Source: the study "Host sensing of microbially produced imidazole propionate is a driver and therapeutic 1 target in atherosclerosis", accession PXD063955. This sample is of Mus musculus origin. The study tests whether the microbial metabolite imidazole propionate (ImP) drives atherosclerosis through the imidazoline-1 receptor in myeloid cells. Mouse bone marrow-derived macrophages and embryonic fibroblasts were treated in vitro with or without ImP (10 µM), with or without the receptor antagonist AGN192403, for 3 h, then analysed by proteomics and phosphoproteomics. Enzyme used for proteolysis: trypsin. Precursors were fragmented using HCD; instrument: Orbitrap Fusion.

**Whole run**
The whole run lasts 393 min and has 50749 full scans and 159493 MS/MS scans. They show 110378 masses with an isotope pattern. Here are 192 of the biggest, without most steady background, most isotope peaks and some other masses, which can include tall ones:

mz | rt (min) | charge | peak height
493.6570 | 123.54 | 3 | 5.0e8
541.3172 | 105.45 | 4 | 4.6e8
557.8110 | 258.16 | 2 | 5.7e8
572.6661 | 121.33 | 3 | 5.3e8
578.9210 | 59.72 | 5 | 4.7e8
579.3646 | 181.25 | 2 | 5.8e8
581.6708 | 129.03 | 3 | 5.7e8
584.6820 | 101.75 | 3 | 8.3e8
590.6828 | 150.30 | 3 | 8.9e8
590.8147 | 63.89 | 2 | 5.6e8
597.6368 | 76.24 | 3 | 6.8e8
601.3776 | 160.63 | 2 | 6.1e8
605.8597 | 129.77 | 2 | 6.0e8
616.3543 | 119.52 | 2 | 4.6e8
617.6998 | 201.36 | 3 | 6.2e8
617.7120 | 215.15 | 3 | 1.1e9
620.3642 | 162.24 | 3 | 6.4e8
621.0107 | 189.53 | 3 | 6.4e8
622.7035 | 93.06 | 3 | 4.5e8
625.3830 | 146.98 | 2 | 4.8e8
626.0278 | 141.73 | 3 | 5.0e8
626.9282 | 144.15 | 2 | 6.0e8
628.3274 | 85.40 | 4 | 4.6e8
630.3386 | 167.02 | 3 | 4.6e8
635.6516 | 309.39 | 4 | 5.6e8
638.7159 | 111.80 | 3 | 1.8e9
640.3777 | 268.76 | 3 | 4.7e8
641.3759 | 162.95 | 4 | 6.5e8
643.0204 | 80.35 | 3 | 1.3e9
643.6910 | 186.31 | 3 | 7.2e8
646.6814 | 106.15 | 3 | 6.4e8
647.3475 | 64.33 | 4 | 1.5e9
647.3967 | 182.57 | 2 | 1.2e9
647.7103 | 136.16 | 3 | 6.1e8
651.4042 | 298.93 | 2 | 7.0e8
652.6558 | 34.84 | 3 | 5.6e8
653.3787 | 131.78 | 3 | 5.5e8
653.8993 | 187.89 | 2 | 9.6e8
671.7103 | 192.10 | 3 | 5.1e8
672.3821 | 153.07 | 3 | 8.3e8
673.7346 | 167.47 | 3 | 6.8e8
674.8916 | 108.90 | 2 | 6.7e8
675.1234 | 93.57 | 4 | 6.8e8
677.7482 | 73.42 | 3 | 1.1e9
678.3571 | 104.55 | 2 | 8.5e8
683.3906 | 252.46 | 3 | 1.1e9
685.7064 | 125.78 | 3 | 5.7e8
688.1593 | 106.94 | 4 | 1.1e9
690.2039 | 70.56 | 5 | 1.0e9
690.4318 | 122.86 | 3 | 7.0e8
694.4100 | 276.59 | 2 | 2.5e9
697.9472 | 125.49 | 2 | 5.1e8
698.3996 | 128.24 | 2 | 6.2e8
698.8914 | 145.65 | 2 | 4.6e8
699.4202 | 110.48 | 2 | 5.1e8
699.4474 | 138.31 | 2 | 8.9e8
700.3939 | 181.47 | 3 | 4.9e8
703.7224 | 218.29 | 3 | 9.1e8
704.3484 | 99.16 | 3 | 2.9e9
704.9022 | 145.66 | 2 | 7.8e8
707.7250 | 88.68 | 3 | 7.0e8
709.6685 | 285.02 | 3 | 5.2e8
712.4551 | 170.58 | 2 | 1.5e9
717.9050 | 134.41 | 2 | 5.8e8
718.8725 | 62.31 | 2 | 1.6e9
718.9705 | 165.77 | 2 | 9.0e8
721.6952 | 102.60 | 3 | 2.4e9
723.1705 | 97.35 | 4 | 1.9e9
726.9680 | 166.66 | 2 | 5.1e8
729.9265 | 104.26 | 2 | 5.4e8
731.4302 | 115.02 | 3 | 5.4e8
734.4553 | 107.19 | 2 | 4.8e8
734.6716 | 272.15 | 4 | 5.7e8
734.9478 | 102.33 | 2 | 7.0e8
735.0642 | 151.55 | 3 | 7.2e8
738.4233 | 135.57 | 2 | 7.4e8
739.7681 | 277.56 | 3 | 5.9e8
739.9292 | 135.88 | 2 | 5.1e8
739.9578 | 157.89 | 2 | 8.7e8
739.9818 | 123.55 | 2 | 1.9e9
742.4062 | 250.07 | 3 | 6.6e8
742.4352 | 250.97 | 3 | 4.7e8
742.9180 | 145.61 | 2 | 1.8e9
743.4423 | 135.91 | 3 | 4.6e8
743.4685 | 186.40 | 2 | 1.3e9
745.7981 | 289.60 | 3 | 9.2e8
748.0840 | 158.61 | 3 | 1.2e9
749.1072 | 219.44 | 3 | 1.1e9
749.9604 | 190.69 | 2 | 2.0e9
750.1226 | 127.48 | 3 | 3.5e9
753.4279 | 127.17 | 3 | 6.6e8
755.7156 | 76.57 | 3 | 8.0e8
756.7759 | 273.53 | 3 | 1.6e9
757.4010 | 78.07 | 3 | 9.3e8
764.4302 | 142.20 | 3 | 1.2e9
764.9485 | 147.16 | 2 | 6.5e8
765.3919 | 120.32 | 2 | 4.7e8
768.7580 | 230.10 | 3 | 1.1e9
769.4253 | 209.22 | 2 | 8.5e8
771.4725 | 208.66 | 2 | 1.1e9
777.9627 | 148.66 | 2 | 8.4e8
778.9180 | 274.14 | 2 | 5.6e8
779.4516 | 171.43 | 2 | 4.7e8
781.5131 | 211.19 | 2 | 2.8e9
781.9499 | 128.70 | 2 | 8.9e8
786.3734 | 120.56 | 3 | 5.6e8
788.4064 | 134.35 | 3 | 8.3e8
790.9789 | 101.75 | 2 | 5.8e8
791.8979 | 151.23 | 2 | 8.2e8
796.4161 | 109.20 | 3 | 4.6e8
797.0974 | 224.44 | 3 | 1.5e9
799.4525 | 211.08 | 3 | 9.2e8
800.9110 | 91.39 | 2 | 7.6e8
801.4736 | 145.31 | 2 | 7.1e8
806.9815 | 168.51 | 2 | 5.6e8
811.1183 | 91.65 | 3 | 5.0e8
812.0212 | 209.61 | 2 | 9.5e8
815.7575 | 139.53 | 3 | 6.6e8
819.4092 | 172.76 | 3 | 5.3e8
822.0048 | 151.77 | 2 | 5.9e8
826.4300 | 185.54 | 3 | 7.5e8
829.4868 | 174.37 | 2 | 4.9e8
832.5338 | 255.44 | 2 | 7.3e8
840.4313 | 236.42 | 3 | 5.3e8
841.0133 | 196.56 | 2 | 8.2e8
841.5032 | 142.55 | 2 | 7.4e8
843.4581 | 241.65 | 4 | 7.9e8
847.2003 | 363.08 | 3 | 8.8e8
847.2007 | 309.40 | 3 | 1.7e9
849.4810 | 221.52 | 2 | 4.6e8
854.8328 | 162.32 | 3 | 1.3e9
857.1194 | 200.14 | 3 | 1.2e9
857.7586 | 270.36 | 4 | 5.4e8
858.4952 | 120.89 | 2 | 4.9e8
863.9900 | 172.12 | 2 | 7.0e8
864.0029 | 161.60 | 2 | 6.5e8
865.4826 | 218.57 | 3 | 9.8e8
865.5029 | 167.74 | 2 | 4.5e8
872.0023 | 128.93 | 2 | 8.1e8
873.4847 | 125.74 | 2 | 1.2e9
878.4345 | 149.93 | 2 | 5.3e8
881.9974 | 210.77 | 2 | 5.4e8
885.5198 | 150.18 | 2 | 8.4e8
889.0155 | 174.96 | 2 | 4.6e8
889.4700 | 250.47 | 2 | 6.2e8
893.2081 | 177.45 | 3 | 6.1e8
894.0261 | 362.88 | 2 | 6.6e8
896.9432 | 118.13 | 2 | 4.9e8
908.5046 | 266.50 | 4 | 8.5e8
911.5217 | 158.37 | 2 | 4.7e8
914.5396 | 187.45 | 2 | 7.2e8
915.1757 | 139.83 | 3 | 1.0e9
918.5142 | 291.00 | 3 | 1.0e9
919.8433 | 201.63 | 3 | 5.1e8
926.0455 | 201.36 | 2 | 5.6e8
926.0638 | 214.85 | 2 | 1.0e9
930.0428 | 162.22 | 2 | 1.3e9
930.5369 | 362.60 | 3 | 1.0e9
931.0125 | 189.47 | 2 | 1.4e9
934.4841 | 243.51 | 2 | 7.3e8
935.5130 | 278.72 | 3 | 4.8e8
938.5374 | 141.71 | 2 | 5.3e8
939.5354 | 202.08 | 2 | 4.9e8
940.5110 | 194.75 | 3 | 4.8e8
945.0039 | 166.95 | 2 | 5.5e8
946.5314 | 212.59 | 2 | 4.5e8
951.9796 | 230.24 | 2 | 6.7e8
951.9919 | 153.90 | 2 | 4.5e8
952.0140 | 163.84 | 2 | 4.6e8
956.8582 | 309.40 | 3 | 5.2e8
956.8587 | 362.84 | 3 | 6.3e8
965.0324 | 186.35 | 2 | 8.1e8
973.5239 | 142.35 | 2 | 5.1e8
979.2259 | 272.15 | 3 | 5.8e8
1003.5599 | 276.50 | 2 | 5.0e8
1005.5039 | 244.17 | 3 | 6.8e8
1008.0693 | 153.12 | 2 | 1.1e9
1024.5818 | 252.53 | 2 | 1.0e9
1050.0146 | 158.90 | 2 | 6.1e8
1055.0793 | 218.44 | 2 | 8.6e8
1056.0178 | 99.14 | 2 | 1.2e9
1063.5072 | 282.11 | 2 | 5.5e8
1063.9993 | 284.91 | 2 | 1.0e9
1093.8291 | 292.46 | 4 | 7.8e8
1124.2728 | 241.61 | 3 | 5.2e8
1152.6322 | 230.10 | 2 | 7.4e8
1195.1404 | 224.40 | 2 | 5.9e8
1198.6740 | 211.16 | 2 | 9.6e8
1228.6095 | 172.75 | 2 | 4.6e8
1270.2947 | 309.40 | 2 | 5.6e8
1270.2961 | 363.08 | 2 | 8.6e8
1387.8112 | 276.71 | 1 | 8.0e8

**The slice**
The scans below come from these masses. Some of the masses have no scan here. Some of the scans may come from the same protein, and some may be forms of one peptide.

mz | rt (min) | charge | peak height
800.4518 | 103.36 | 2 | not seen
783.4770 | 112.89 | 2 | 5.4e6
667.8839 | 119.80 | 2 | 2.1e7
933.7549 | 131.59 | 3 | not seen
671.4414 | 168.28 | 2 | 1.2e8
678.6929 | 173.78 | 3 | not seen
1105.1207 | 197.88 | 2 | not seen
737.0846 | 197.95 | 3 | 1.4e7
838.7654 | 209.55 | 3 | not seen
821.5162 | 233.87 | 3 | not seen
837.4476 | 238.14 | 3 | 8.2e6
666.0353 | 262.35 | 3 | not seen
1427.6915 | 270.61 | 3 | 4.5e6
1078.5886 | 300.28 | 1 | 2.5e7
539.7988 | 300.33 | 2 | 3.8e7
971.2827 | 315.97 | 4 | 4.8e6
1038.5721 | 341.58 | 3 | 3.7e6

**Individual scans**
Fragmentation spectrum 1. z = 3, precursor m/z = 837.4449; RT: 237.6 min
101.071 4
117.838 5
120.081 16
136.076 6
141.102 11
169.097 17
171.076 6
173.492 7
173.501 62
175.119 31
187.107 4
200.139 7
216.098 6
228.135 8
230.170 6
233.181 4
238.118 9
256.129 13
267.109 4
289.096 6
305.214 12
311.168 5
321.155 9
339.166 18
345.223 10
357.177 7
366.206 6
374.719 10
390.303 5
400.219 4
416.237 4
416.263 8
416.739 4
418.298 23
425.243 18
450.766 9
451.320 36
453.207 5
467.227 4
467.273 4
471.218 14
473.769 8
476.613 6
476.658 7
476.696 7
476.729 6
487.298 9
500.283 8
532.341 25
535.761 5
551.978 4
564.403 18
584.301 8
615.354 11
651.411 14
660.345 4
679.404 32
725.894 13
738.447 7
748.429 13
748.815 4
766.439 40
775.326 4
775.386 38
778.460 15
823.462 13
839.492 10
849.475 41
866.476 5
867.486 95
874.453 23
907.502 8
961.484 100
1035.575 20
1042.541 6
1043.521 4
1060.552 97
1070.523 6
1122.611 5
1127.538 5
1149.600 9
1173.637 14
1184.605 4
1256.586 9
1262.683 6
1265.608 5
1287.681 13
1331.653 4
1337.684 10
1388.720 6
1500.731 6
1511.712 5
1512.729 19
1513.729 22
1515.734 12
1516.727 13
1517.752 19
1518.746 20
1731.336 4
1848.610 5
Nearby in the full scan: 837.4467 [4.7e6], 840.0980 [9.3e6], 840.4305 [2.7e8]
Peak labels: 101.071 is Imm-Q; 120.081 is Imm-F; 141.102 is internal PA-CO; 169.097 is internal PA; 175.119 is y1; 187.107 is internal VS; 200.139 is internal NI-CO; 216.098 is internal TN; 228.135 is internal NI; 238.118 is internal PAS-H2O; 256.129 is internal PAS; 289.096 is internal C[Carbamidomethyl]Q; 305.214 is tag ion; 345.223 is y3; 357.177 is internal STPA; 390.303 is a1; 416.263 is y4; 418.298 is b1; 471.218 is internal PASTN; 487.298 is y5; 532.341 is b2; 584.301 is internal PASTNI; 615.354 is y6; 651.411 is a3; 679.404 is b3; 738.447 is a4; 748.429 is b4-H2O; 766.439 is b4; 775.386 is y7; 839.492 is a5; 849.475 is b5-H2O; 867.486 is b5; 874.453 is y8; 961.484 is y9; 1035.575 is b7; 1042.541 is y10-H2O; 1043.521 is y10-NH3; 1060.552 is y10; 1122.611 is b8; 1173.637 is y11; 1287.681 is y12; 1337.684 is b10; 1388.720 is y13
ID: [TMTpro]-LNFSTPASTNIVSVC[Carbamidomethyl]QAAGLR
Confidence: 0.90
Source protein: Phosphoribosylformylglycinamidine synthase (Pfas, Q5SUR0)

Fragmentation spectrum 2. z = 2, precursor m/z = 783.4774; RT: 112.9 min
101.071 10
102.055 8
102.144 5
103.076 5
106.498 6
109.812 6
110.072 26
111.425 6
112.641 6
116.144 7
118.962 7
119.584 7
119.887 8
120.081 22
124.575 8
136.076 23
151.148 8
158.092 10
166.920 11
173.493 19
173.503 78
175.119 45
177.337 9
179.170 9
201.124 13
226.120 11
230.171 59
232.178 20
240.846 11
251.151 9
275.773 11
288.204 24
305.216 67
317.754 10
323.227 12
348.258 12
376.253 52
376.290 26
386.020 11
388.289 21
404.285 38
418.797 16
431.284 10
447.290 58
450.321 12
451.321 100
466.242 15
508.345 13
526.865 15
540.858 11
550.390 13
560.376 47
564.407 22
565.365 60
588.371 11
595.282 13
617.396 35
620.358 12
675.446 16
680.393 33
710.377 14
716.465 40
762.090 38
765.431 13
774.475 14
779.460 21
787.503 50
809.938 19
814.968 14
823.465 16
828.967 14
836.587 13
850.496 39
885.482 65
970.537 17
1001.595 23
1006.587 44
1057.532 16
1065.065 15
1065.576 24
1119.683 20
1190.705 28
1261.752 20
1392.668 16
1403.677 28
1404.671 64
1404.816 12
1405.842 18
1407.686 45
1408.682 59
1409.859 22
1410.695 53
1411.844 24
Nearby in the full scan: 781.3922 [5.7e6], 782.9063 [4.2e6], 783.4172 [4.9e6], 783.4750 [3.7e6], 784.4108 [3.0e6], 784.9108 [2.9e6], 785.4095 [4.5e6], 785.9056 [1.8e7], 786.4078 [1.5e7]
Peak labels: 305.216 is tag ion; 348.258 is a1; 376.253 is b1; 447.290 is b2; 451.321 is y1; 508.345 is y2; 560.376 is b3; 565.365 is y3; 617.396 is b4; 680.393 is y4; 716.465 is b5; 774.475 is precursor-H2O(2+); 779.460 is y5; 787.503 is b6; 850.496 is y6; 1001.595 is b8; 1006.587 is y8; 1119.683 is y9; 1190.705 is y10
ID: [TMTpro]-AALGVAVDGGK[TMTpro]
Confidence: 0.99
Source protein: Phosphoribosylformylglycinamidine synthase (Pfas, Q5SUR0)

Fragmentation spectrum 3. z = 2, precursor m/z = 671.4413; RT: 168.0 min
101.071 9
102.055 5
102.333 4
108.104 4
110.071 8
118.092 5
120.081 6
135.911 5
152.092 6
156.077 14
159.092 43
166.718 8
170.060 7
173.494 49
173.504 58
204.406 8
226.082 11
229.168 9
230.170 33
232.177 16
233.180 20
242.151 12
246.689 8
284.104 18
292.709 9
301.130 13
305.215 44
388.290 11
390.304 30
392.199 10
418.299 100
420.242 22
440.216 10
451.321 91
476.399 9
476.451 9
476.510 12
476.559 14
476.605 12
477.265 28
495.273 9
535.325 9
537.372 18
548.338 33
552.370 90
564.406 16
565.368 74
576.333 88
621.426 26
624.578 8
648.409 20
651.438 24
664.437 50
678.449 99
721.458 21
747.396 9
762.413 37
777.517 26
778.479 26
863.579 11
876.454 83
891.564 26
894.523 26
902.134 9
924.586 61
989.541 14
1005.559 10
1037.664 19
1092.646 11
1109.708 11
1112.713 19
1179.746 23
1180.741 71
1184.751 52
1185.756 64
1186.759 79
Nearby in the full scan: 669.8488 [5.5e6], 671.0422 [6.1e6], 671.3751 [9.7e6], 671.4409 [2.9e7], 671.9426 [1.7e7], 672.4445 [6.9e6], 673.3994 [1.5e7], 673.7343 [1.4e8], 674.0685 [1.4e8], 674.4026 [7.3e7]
Peak labels: 120.081 is Imm-F; 305.215 is tag ion; 390.304 is a1; 418.299 is b1; 451.321 is y1; 537.372 is a2; 564.406 is y2; 565.368 is b2; 621.426 is y3; 664.437 is b3; 678.449 is y4; 721.458 is b4; 777.517 is y5; 778.479 is b5; 891.564 is b6; 924.586 is y6
ID: [TMTpro]-LFVGGIK[TMTpro]
Confidence: 0.55
Could also be: [TMTpro]-IFVGGIK[TMTpro] (confidence 0.30); [TMTpro]-LFVGGLK[TMTpro] (confidence 0.15)
The I/L forms fit the peaks equally well.
Source protein: Heterogeneous nuclear ribonucleoproteins A2/B1 (Hnrnpa2b1, O88569) (or a close relative)

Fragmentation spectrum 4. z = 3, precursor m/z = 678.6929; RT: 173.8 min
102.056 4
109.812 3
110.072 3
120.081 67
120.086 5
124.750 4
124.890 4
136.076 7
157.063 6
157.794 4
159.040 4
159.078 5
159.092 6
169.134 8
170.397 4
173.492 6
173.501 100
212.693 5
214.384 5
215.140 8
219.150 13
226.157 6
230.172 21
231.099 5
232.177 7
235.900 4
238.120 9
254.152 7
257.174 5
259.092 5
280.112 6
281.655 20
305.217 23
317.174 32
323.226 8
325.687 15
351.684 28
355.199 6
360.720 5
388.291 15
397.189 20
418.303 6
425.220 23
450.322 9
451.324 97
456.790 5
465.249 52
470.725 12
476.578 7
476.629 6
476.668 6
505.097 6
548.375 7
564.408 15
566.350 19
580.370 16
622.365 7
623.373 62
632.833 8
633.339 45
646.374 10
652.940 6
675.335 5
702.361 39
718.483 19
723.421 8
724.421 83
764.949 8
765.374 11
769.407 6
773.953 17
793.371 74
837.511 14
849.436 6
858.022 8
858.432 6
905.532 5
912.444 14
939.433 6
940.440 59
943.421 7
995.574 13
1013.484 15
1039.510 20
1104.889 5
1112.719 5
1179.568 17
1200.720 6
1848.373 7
Peak labels: 120.081 is Imm-F; 159.078 is internal GT; 215.140 is internal TI; 305.217 is tag ion; 451.324 is y1; 465.249 is b1; 566.350 is y2; 623.373 is y3; 633.339 is b3; 724.421 is y4; 765.374 is a4; 793.371 is b4; 837.511 is y5; 912.444 is a5; 940.440 is b5; 995.574 is y7; 1039.510 is b6; 1179.568 is b8-H2O
ID: [TMTpro]-C[Carbamidomethyl]PAC[Carbamidomethyl]FVGTITGDK[TMTpro]
Confidence: 0.99
Source protein: Phosphoribosylformylglycinamidine synthase (Pfas, Q5SUR0)

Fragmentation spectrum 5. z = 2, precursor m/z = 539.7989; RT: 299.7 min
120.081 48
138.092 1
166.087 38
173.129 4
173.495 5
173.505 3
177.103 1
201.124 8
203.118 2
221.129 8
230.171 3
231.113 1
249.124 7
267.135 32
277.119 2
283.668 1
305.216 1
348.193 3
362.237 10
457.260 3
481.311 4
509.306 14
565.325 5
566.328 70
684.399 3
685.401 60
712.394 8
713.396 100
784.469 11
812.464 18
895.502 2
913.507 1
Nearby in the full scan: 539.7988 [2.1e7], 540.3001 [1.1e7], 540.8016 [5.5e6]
Peak labels: 120.081 is Imm-F; 166.087 is y1; 173.129 is internal VT-CO; 201.124 is internal VT; 249.124 is y2-H2O; 267.135 is y2; 305.216 is tag ion; 348.193 is y3-H2O; 362.237 is b1; 481.311 is a2; 509.306 is b2; 566.328 is b3; 685.401 is a4; 713.396 is b4; 784.469 is a5; 812.464 is b5; 895.502 is b6-H2O; 913.507 is b6
ID: [TMTpro]-GFGFVTF
Confidence: 0.99
Source protein: Heterogeneous nuclear ribonucleoproteins A2/B1 (Hnrnpa2b1, O88569) (or a close relative)

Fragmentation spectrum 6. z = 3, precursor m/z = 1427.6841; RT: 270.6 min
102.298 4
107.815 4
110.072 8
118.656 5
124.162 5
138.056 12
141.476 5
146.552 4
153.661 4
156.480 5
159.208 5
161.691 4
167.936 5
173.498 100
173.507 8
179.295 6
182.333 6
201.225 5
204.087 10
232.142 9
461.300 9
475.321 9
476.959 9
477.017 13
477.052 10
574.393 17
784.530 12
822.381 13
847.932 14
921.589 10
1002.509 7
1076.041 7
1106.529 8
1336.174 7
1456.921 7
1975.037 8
Peak labels: 110.072 is Imm-H; 232.142 is y2; 461.300 is b6(2+); 475.321 is b2; 574.393 is b3; 784.530 is b5; 822.381 is y17(2+); 847.932 is b13(2+); 921.589 is b6
ID: [TMTpro]-GLVPLHWADDDGNPTEQYPLNPN[Deamidated]GSPGGIAGIC[Carbamidomethyl]SQDGR picked at isotope +1
Confidence: 0.50
Source protein: Phosphoribosylformylglycinamidine synthase (Pfas, Q5SUR0), if the peptide is right

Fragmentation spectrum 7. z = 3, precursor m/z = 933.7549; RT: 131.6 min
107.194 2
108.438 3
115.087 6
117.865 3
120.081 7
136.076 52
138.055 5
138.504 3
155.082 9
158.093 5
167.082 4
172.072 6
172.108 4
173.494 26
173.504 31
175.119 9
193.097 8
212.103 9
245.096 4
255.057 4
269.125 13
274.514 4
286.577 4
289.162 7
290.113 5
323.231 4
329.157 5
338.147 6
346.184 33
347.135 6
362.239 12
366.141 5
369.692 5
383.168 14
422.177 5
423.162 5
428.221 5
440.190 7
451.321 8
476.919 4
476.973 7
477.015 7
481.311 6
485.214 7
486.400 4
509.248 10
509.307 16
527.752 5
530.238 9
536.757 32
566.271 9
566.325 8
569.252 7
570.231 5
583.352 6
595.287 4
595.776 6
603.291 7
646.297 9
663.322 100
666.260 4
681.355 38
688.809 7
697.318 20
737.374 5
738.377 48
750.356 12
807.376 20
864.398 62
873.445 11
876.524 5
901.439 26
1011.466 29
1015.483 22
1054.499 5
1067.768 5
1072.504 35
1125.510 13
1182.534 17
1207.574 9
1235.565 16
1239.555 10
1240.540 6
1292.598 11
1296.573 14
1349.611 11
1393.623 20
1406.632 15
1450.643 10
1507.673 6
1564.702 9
Peak labels: 120.081 is Imm-F; 136.076 is Imm-Y; 155.082 is internal GP; 158.093 is y1-NH3; 172.072 is internal NG; 175.119 is y1; 212.103 is internal GGP; 269.125 is internal GGGP; 289.162 is y3; 329.157 is y4-NH3; 346.184 is y4; 362.239 is b1; 383.168 is internal PGGGN; 481.311 is a2; 509.248 is y5; 509.307 is b2; 530.238 is internal PGGGNF; 566.271 is y6; 566.325 is b3; 646.297 is y7-NH3; 663.322 is y7; 681.355 is b4; 688.809 is y16-NH3(2+); 697.318 is y16(2+); 738.377 is b5; 750.356 is y8; 807.376 is y9; 864.398 is y10; 873.445 is a6; 901.439 is b6; 1011.466 is y11; 1015.483 is b7; 1054.499 is b8-H2O; 1072.504 is b8; 1125.510 is y12; 1182.534 is y13; 1207.574 is a9; 1235.565 is b9; 1239.555 is y14; 1292.598 is b10; 1296.573 is y15; 1349.611 is b11; 1393.623 is y16; 1406.632 is b12; 1450.643 is y17; 1507.673 is y18; 1564.702 is y19
ID: [TMTpro]-GFGDGYNGYGGGPGGGNFGGSPGYGGGR
Confidence: 0.99
Source protein: Heterogeneous nuclear ribonucleoproteins A2/B1 (Hnrnpa2b1, O88569)

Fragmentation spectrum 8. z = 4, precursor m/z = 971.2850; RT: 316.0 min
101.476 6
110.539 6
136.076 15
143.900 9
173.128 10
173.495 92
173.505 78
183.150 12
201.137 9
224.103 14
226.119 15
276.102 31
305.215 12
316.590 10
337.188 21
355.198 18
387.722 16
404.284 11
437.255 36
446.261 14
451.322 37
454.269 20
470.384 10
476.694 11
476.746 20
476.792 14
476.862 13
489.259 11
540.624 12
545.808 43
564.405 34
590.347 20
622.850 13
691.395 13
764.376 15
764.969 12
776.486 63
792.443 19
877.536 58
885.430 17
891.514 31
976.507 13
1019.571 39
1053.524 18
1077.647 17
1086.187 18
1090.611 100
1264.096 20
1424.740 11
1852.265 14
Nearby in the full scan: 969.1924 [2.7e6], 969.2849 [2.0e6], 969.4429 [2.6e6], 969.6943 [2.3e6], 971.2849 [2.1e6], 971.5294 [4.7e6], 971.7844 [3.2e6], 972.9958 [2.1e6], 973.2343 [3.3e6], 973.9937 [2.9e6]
Peak labels: 136.076 is Imm-Y; 226.119 is internal APG; 305.215 is tag ion; 355.198 is internal PGSL; 404.284 is b1; 451.322 is y1; 454.269 is internal PGSLV; 564.405 is y2; 691.395 is b4; 776.486 is y4; 792.443 is b5; 877.536 is y5; 891.514 is b6; 1019.571 is b7; 1077.647 is y7; 1090.611 is b8
ID: [TMTpro]-VGTETVQAPGSLVISAYAVC[Carbamidomethyl]PDITATVTPDLK[TMTpro]
Confidence: 0.90
Source protein: Phosphoribosylformylglycinamidine synthase (Pfas, Q5SUR0)

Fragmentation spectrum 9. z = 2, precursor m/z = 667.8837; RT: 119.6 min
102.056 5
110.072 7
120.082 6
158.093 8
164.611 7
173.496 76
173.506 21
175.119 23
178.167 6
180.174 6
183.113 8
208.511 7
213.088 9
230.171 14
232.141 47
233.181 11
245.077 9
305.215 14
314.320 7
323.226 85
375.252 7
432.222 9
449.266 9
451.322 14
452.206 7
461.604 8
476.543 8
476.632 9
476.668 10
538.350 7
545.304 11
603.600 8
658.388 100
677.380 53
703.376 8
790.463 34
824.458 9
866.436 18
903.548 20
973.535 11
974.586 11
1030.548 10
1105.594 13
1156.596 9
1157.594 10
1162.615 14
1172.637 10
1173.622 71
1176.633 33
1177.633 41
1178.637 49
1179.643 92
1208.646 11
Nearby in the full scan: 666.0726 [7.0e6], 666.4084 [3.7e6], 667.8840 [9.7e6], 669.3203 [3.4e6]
Peak labels: 102.056 is Imm-E; 158.093 is y1-NH3; 175.119 is y1; 232.141 is y2; 305.215 is tag ion; 432.222 is y4; 449.266 is b2; 545.304 is y5; 658.388 is y6; 677.380 is b4; 790.463 is b5; 903.548 is b6; 973.535 is y9; 974.586 is b7
ID: [TMTpro]-GSIDILAEGR
Confidence: 0.99
Source protein: Phosphoribosylformylglycinamidine synthase (Pfas, Q5SUR0)

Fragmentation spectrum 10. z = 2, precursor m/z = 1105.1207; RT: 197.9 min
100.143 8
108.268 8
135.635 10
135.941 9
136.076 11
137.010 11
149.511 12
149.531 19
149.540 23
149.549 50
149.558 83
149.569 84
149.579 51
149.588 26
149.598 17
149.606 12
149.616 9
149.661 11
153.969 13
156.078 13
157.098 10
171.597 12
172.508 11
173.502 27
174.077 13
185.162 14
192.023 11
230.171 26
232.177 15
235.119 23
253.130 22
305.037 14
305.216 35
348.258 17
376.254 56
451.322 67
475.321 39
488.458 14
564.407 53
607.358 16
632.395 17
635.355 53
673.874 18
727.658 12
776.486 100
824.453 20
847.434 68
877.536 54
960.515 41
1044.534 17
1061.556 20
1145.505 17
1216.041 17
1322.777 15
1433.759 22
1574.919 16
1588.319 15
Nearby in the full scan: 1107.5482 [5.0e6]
Against scan 8, the neutral mass is about 1672.88 Da lighter. Shared peaks include scan 8's y1, y2, y4 and y5.
Peak labels: 305.216 is tag ion; 348.258 is a1; 376.254 is b1; 451.322 is y1; 475.321 is b2; 564.407 is y2; 607.358 is a3; 635.355 is b3; 776.486 is y4; 847.434 is b5; 877.536 is y5; 960.515 is b6; 1061.556 is b7; 1433.759 is b11; 1574.919 is y12
ID: [TMTpro]-AVC[Carbamidomethyl]PDITATVTPDLK[TMTpro]
Confidence: 0.99
Source protein: Phosphoribosylformylglycinamidine synthase (Pfas, Q5SUR0)

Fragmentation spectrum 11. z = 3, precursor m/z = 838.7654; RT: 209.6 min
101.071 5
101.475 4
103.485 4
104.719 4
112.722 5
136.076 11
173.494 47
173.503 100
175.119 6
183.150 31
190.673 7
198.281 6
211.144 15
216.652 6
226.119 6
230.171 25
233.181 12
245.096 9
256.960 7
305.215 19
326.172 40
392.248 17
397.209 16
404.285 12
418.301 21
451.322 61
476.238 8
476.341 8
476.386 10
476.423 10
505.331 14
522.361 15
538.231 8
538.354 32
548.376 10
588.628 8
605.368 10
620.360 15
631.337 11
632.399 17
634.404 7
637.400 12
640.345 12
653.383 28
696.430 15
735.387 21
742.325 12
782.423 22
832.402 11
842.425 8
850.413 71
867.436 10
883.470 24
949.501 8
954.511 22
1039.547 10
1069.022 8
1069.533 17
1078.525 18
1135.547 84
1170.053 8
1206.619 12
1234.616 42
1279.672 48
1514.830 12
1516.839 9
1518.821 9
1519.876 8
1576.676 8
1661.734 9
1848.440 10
Peak labels: no assignments
ID: no peptide assigned
Some peaks fit a peptide that may have been co-isolated: [TMTpro]-SLDDDLDGVPLDATEDSK[TMTpro] (3+), giving 451.322 is y1; 505.331 is b2; 538.354 is y2; 620.360 is b3; 653.383 is y3; 735.387 is b4; 782.423 is y4; 850.413 is b5; 883.470 is y5; 954.511 is y6; 1069.533 is y7; 1078.525 is b7; 1135.547 is b8; 1234.616 is b9; 1279.672 is y9

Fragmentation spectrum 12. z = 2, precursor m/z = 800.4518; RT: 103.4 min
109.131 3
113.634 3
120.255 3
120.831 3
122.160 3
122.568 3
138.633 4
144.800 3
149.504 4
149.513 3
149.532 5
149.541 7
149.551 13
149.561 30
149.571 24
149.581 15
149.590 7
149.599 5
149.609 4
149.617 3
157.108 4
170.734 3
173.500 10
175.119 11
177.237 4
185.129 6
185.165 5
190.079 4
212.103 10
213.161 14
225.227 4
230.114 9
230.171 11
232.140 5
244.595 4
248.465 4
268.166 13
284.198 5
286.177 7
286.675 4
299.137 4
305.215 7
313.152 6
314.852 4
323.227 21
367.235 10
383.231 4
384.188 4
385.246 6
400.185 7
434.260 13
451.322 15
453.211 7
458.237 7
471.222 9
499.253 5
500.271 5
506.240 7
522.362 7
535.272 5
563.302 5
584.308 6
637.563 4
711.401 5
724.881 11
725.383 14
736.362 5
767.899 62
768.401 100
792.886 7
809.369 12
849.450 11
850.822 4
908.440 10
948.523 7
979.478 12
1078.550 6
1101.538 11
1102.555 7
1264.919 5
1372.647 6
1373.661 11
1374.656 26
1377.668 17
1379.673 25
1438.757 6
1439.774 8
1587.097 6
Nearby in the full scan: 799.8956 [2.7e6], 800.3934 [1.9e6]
Peak labels: 305.215 is tag ion; 434.260 is b1; 451.322 is y1; 522.362 is y2; 563.302 is b2; 809.369 is b4; 908.440 is b5; 979.478 is b6; 1078.550 is b7
ID: [TMTpro]-EEMDVAVAK[TMTpro]
Confidence: 0.90
Source protein: Bifunctional coenzyme A synthase (Coasy, Q9DBL7)

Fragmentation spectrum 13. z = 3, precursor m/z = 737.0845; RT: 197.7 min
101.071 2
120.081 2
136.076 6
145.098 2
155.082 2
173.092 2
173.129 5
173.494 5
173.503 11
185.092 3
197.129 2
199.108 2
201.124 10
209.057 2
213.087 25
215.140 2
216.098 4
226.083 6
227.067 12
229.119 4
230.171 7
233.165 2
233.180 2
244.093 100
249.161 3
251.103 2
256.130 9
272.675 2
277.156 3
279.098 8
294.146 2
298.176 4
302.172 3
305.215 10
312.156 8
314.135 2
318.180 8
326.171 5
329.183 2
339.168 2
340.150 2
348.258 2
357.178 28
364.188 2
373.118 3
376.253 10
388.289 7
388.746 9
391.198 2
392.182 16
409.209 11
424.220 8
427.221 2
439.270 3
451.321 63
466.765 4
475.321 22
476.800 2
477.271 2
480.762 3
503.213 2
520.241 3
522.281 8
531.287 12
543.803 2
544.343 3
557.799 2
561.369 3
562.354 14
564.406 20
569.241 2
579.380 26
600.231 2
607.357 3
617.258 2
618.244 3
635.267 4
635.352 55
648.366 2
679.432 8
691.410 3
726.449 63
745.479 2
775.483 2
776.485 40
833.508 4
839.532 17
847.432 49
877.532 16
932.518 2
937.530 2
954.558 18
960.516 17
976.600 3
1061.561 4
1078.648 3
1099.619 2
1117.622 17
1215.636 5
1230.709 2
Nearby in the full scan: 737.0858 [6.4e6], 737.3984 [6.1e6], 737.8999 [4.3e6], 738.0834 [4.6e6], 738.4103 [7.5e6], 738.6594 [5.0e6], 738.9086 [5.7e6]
The same neutral mass as scan 10, in a different charge state and at about the same time. The peaks in common include scan 10's b3, b5, b6, b7, y1, y2, y4 and y5.
Peak labels: 298.176 is internal VTP; 302.172 is internal TVT; 305.215 is tag ion; 314.135 is internal TPD; 326.171 is internal PDI; 348.258 is a1; 373.118 is internal C[Carbamidomethyl]PD; 376.253 is b1; 388.746 is y4(2+); 427.221 is internal PDIT; 439.270 is y5(2+); 451.321 is y1; 475.321 is b2; 564.406 is y2; 607.357 is a3; 635.352 is b3; 679.432 is y3; 776.485 is y4; 847.432 is b5; 877.532 is y5; 932.518 is a6; 960.516 is b6; 976.600 is y6; 1061.561 is b7; 1215.636 is b9-H2O
ID: [TMTpro]-AVC[Carbamidomethyl]PDITATVTPDLK[TMTpro]
Confidence: 0.99
Source protein: Phosphoribosylformylglycinamidine synthase (Pfas, Q5SUR0)

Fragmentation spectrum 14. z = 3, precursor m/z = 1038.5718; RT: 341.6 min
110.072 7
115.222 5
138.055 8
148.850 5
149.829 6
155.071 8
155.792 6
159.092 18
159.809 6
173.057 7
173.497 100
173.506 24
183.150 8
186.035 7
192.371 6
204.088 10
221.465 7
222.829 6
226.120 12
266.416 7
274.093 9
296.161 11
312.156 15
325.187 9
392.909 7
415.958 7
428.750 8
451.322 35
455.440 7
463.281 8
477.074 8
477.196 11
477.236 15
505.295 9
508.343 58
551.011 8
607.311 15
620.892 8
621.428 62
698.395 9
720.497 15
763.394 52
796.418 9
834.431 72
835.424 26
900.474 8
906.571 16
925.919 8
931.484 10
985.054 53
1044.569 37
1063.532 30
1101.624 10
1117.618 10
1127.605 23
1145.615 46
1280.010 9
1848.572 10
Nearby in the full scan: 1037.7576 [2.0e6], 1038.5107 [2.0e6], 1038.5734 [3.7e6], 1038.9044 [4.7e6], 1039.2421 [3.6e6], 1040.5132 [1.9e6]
Peak labels: 159.092 is Imm-W; 173.057 is internal GD; 296.161 is internal TPP; 312.156 is internal PVD; 451.322 is y1; 463.281 is b2; 508.343 is y2; 607.311 is internal PPTPVD; 621.428 is y3; 720.497 is y4; 763.394 is b5; 834.431 is b6; 906.571 is y5; 931.484 is b7; 985.054 is y15(2+); 1044.569 is b8; 1117.618 is a9; 1127.605 is b9-H2O; 1145.615 is b9
ID: [TMTpro]-TGQGDAPLTPPTPVDLDLDWVLGK[TMTpro]
Confidence: 0.90
Source protein: Phosphoribosylformylglycinamidine synthase (Pfas, Q5SUR0)

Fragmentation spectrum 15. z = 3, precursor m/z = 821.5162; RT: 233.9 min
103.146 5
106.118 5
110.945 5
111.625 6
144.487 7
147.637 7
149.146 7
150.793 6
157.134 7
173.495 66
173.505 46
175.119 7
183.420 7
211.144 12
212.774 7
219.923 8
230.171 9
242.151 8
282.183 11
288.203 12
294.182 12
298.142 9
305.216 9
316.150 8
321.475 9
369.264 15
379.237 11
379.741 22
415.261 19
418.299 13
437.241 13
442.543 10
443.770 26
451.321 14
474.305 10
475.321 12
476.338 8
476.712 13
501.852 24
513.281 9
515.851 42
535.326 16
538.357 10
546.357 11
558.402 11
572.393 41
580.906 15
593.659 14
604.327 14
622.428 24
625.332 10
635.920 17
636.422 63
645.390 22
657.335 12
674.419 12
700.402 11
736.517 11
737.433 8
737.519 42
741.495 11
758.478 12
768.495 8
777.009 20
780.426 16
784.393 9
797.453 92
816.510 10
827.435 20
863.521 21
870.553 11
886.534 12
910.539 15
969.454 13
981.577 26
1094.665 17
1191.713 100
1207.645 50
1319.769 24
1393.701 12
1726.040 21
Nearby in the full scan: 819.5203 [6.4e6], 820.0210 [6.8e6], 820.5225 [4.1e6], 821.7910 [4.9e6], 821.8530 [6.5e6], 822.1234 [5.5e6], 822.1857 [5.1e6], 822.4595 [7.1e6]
Peak labels: 175.119 is y1; 211.144 is internal PL; 242.151 is internal LQ; 282.183 is internal PLA; 294.182 is internal PPV; 305.216 is tag ion; 369.264 is b1(2+); 379.237 is internal ALPP; 437.241 is internal LPPE; 474.305 is y4; 515.851 is b4(2+); 535.326 is internal PPVLQ; 572.393 is b5(2+); 636.422 is b6(2+); 700.402 is y6; 737.519 is b1; 741.495 is b8(2+); 768.495 is b9-NH3(2+); 777.009 is b9(2+); 780.426 is y7-NH3; 797.453 is y7; 863.521 is y16(2+); 910.539 is y8; 981.577 is y9; 1094.665 is y10; 1191.713 is y11; 1319.769 is y12; 1726.040 is y16
ID: [TMTpro]-K[TMTpro]PPVLQPLALPPELSVR
Confidence: 0.99
Source protein: Phosphoribosylformylglycinamidine synthase (Pfas, Q5SUR0)

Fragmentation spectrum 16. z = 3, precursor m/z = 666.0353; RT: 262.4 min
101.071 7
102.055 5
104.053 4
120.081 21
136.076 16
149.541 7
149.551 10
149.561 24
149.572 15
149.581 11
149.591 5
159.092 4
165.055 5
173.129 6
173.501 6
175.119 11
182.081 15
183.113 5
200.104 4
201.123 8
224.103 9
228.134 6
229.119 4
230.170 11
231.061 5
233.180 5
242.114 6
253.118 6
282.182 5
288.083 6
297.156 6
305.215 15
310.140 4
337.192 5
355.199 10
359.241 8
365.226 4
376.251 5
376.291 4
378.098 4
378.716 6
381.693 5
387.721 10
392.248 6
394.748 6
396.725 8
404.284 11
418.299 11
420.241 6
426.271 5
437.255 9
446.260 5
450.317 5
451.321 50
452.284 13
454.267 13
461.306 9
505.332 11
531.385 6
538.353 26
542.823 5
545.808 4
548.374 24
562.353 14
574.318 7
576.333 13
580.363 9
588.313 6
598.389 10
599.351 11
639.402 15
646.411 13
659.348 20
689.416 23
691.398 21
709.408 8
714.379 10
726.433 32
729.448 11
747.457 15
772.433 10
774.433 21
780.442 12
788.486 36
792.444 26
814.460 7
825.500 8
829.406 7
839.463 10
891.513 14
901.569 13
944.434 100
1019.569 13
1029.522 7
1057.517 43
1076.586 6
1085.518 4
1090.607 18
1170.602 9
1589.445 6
Compared with scan 8, this peptide measures about 1886.03 Da lighter. Shared peaks include scan 8's b1, b4, b5, b6, b7 and b8.
Peak labels: 101.071 is Imm-Q; 102.055 is Imm-E; 136.076 is Imm-Y; 182.081 is y1; 253.118 is y2; 305.215 is tag ion; 376.291 is a1; 404.284 is b1; 461.306 is b2; 562.353 is b3; 691.398 is b4; 774.433 is b5-H2O; 792.444 is b5; 891.513 is b6; 1019.569 is b7; 1090.607 is b8
ID: [TMTpro]-VGTETVQAPGSLVISAY
Confidence: 0.99
Source protein: Phosphoribosylformylglycinamidine synthase (Pfas, Q5SUR0)

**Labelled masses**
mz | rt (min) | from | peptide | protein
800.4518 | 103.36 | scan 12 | [TMTpro]-EEMDVAVAK[TMTpro] | Coasy
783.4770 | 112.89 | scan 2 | [TMTpro]-AALGVAVDGGK[TMTpro] | Pfas
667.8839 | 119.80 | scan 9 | [TMTpro]-GSIDILAEGR | Pfas
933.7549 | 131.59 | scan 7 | [TMTpro]-GFGDGYNGYGGGPGGGNFGGSPGYGGGR | Hnrnpa2b1
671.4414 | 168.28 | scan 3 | [TMTpro]-LFVGGIK[TMTpro] (I or L uncertain) | Hnrnpa2b1 (or a close relative)
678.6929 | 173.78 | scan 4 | [TMTpro]-C[Carbamidomethyl]PAC[Carbamidomethyl]FVGTITGDK[TMTpro] | Pfas
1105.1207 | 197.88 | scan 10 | [TMTpro]-AVC[Carbamidomethyl]PDITATVTPDLK[TMTpro] | Pfas
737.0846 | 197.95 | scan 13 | [TMTpro]-AVC[Carbamidomethyl]PDITATVTPDLK[TMTpro] | Pfas
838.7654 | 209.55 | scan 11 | no label | -
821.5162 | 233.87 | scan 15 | [TMTpro]-K[TMTpro]PPVLQPLALPPELSVR | Pfas
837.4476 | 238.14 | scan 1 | [TMTpro]-LNFSTPASTNIVSVC[Carbamidomethyl]QAAGLR | Pfas
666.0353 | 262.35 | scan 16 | [TMTpro]-VGTETVQAPGSLVISAY | Pfas
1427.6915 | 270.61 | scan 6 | [TMTpro]-GLVPLHWADDDGNPTEQYPLNPN[Deamidated]GSPGGIAGIC[Carbamidomethyl]SQDGR picked at isotope +1 (uncertain) | Pfas, if the peptide is right
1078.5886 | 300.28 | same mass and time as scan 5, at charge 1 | [TMTpro]-GFGFVTF | Hnrnpa2b1 (or a close relative)
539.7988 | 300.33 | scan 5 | [TMTpro]-GFGFVTF | Hnrnpa2b1 (or a close relative)
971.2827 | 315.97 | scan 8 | [TMTpro]-VGTETVQAPGSLVISAYAVC[Carbamidomethyl]PDITATVTPDLK[TMTpro] | Pfas
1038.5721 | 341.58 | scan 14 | [TMTpro]-TGQGDAPLTPPTPVDLDLDWVLGK[TMTpro] | Pfas

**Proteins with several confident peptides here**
- Scans 1, 2, 4, 8, 9, 10, 13, 14, 15 and 16: 9 peptides of Phosphoribosylformylglycinamidine synthase (Pfas, Q5SUR0). These scans cover residues 94-114, 172-181, 584-596, 611-634, 645-661, 792-802 and 811-842 of its 1337 residues. Scan 6 may belong here too.
- Scans 3, 5 and 7: 3 peptides of Heterogeneous nuclear ribonucleoproteins A2/B1 (Hnrnpa2b1, O88569). These scans cover residues 63-69, 114-120 and 239-266 of its 353 residues. 2 of the peptides could also come from a close relative.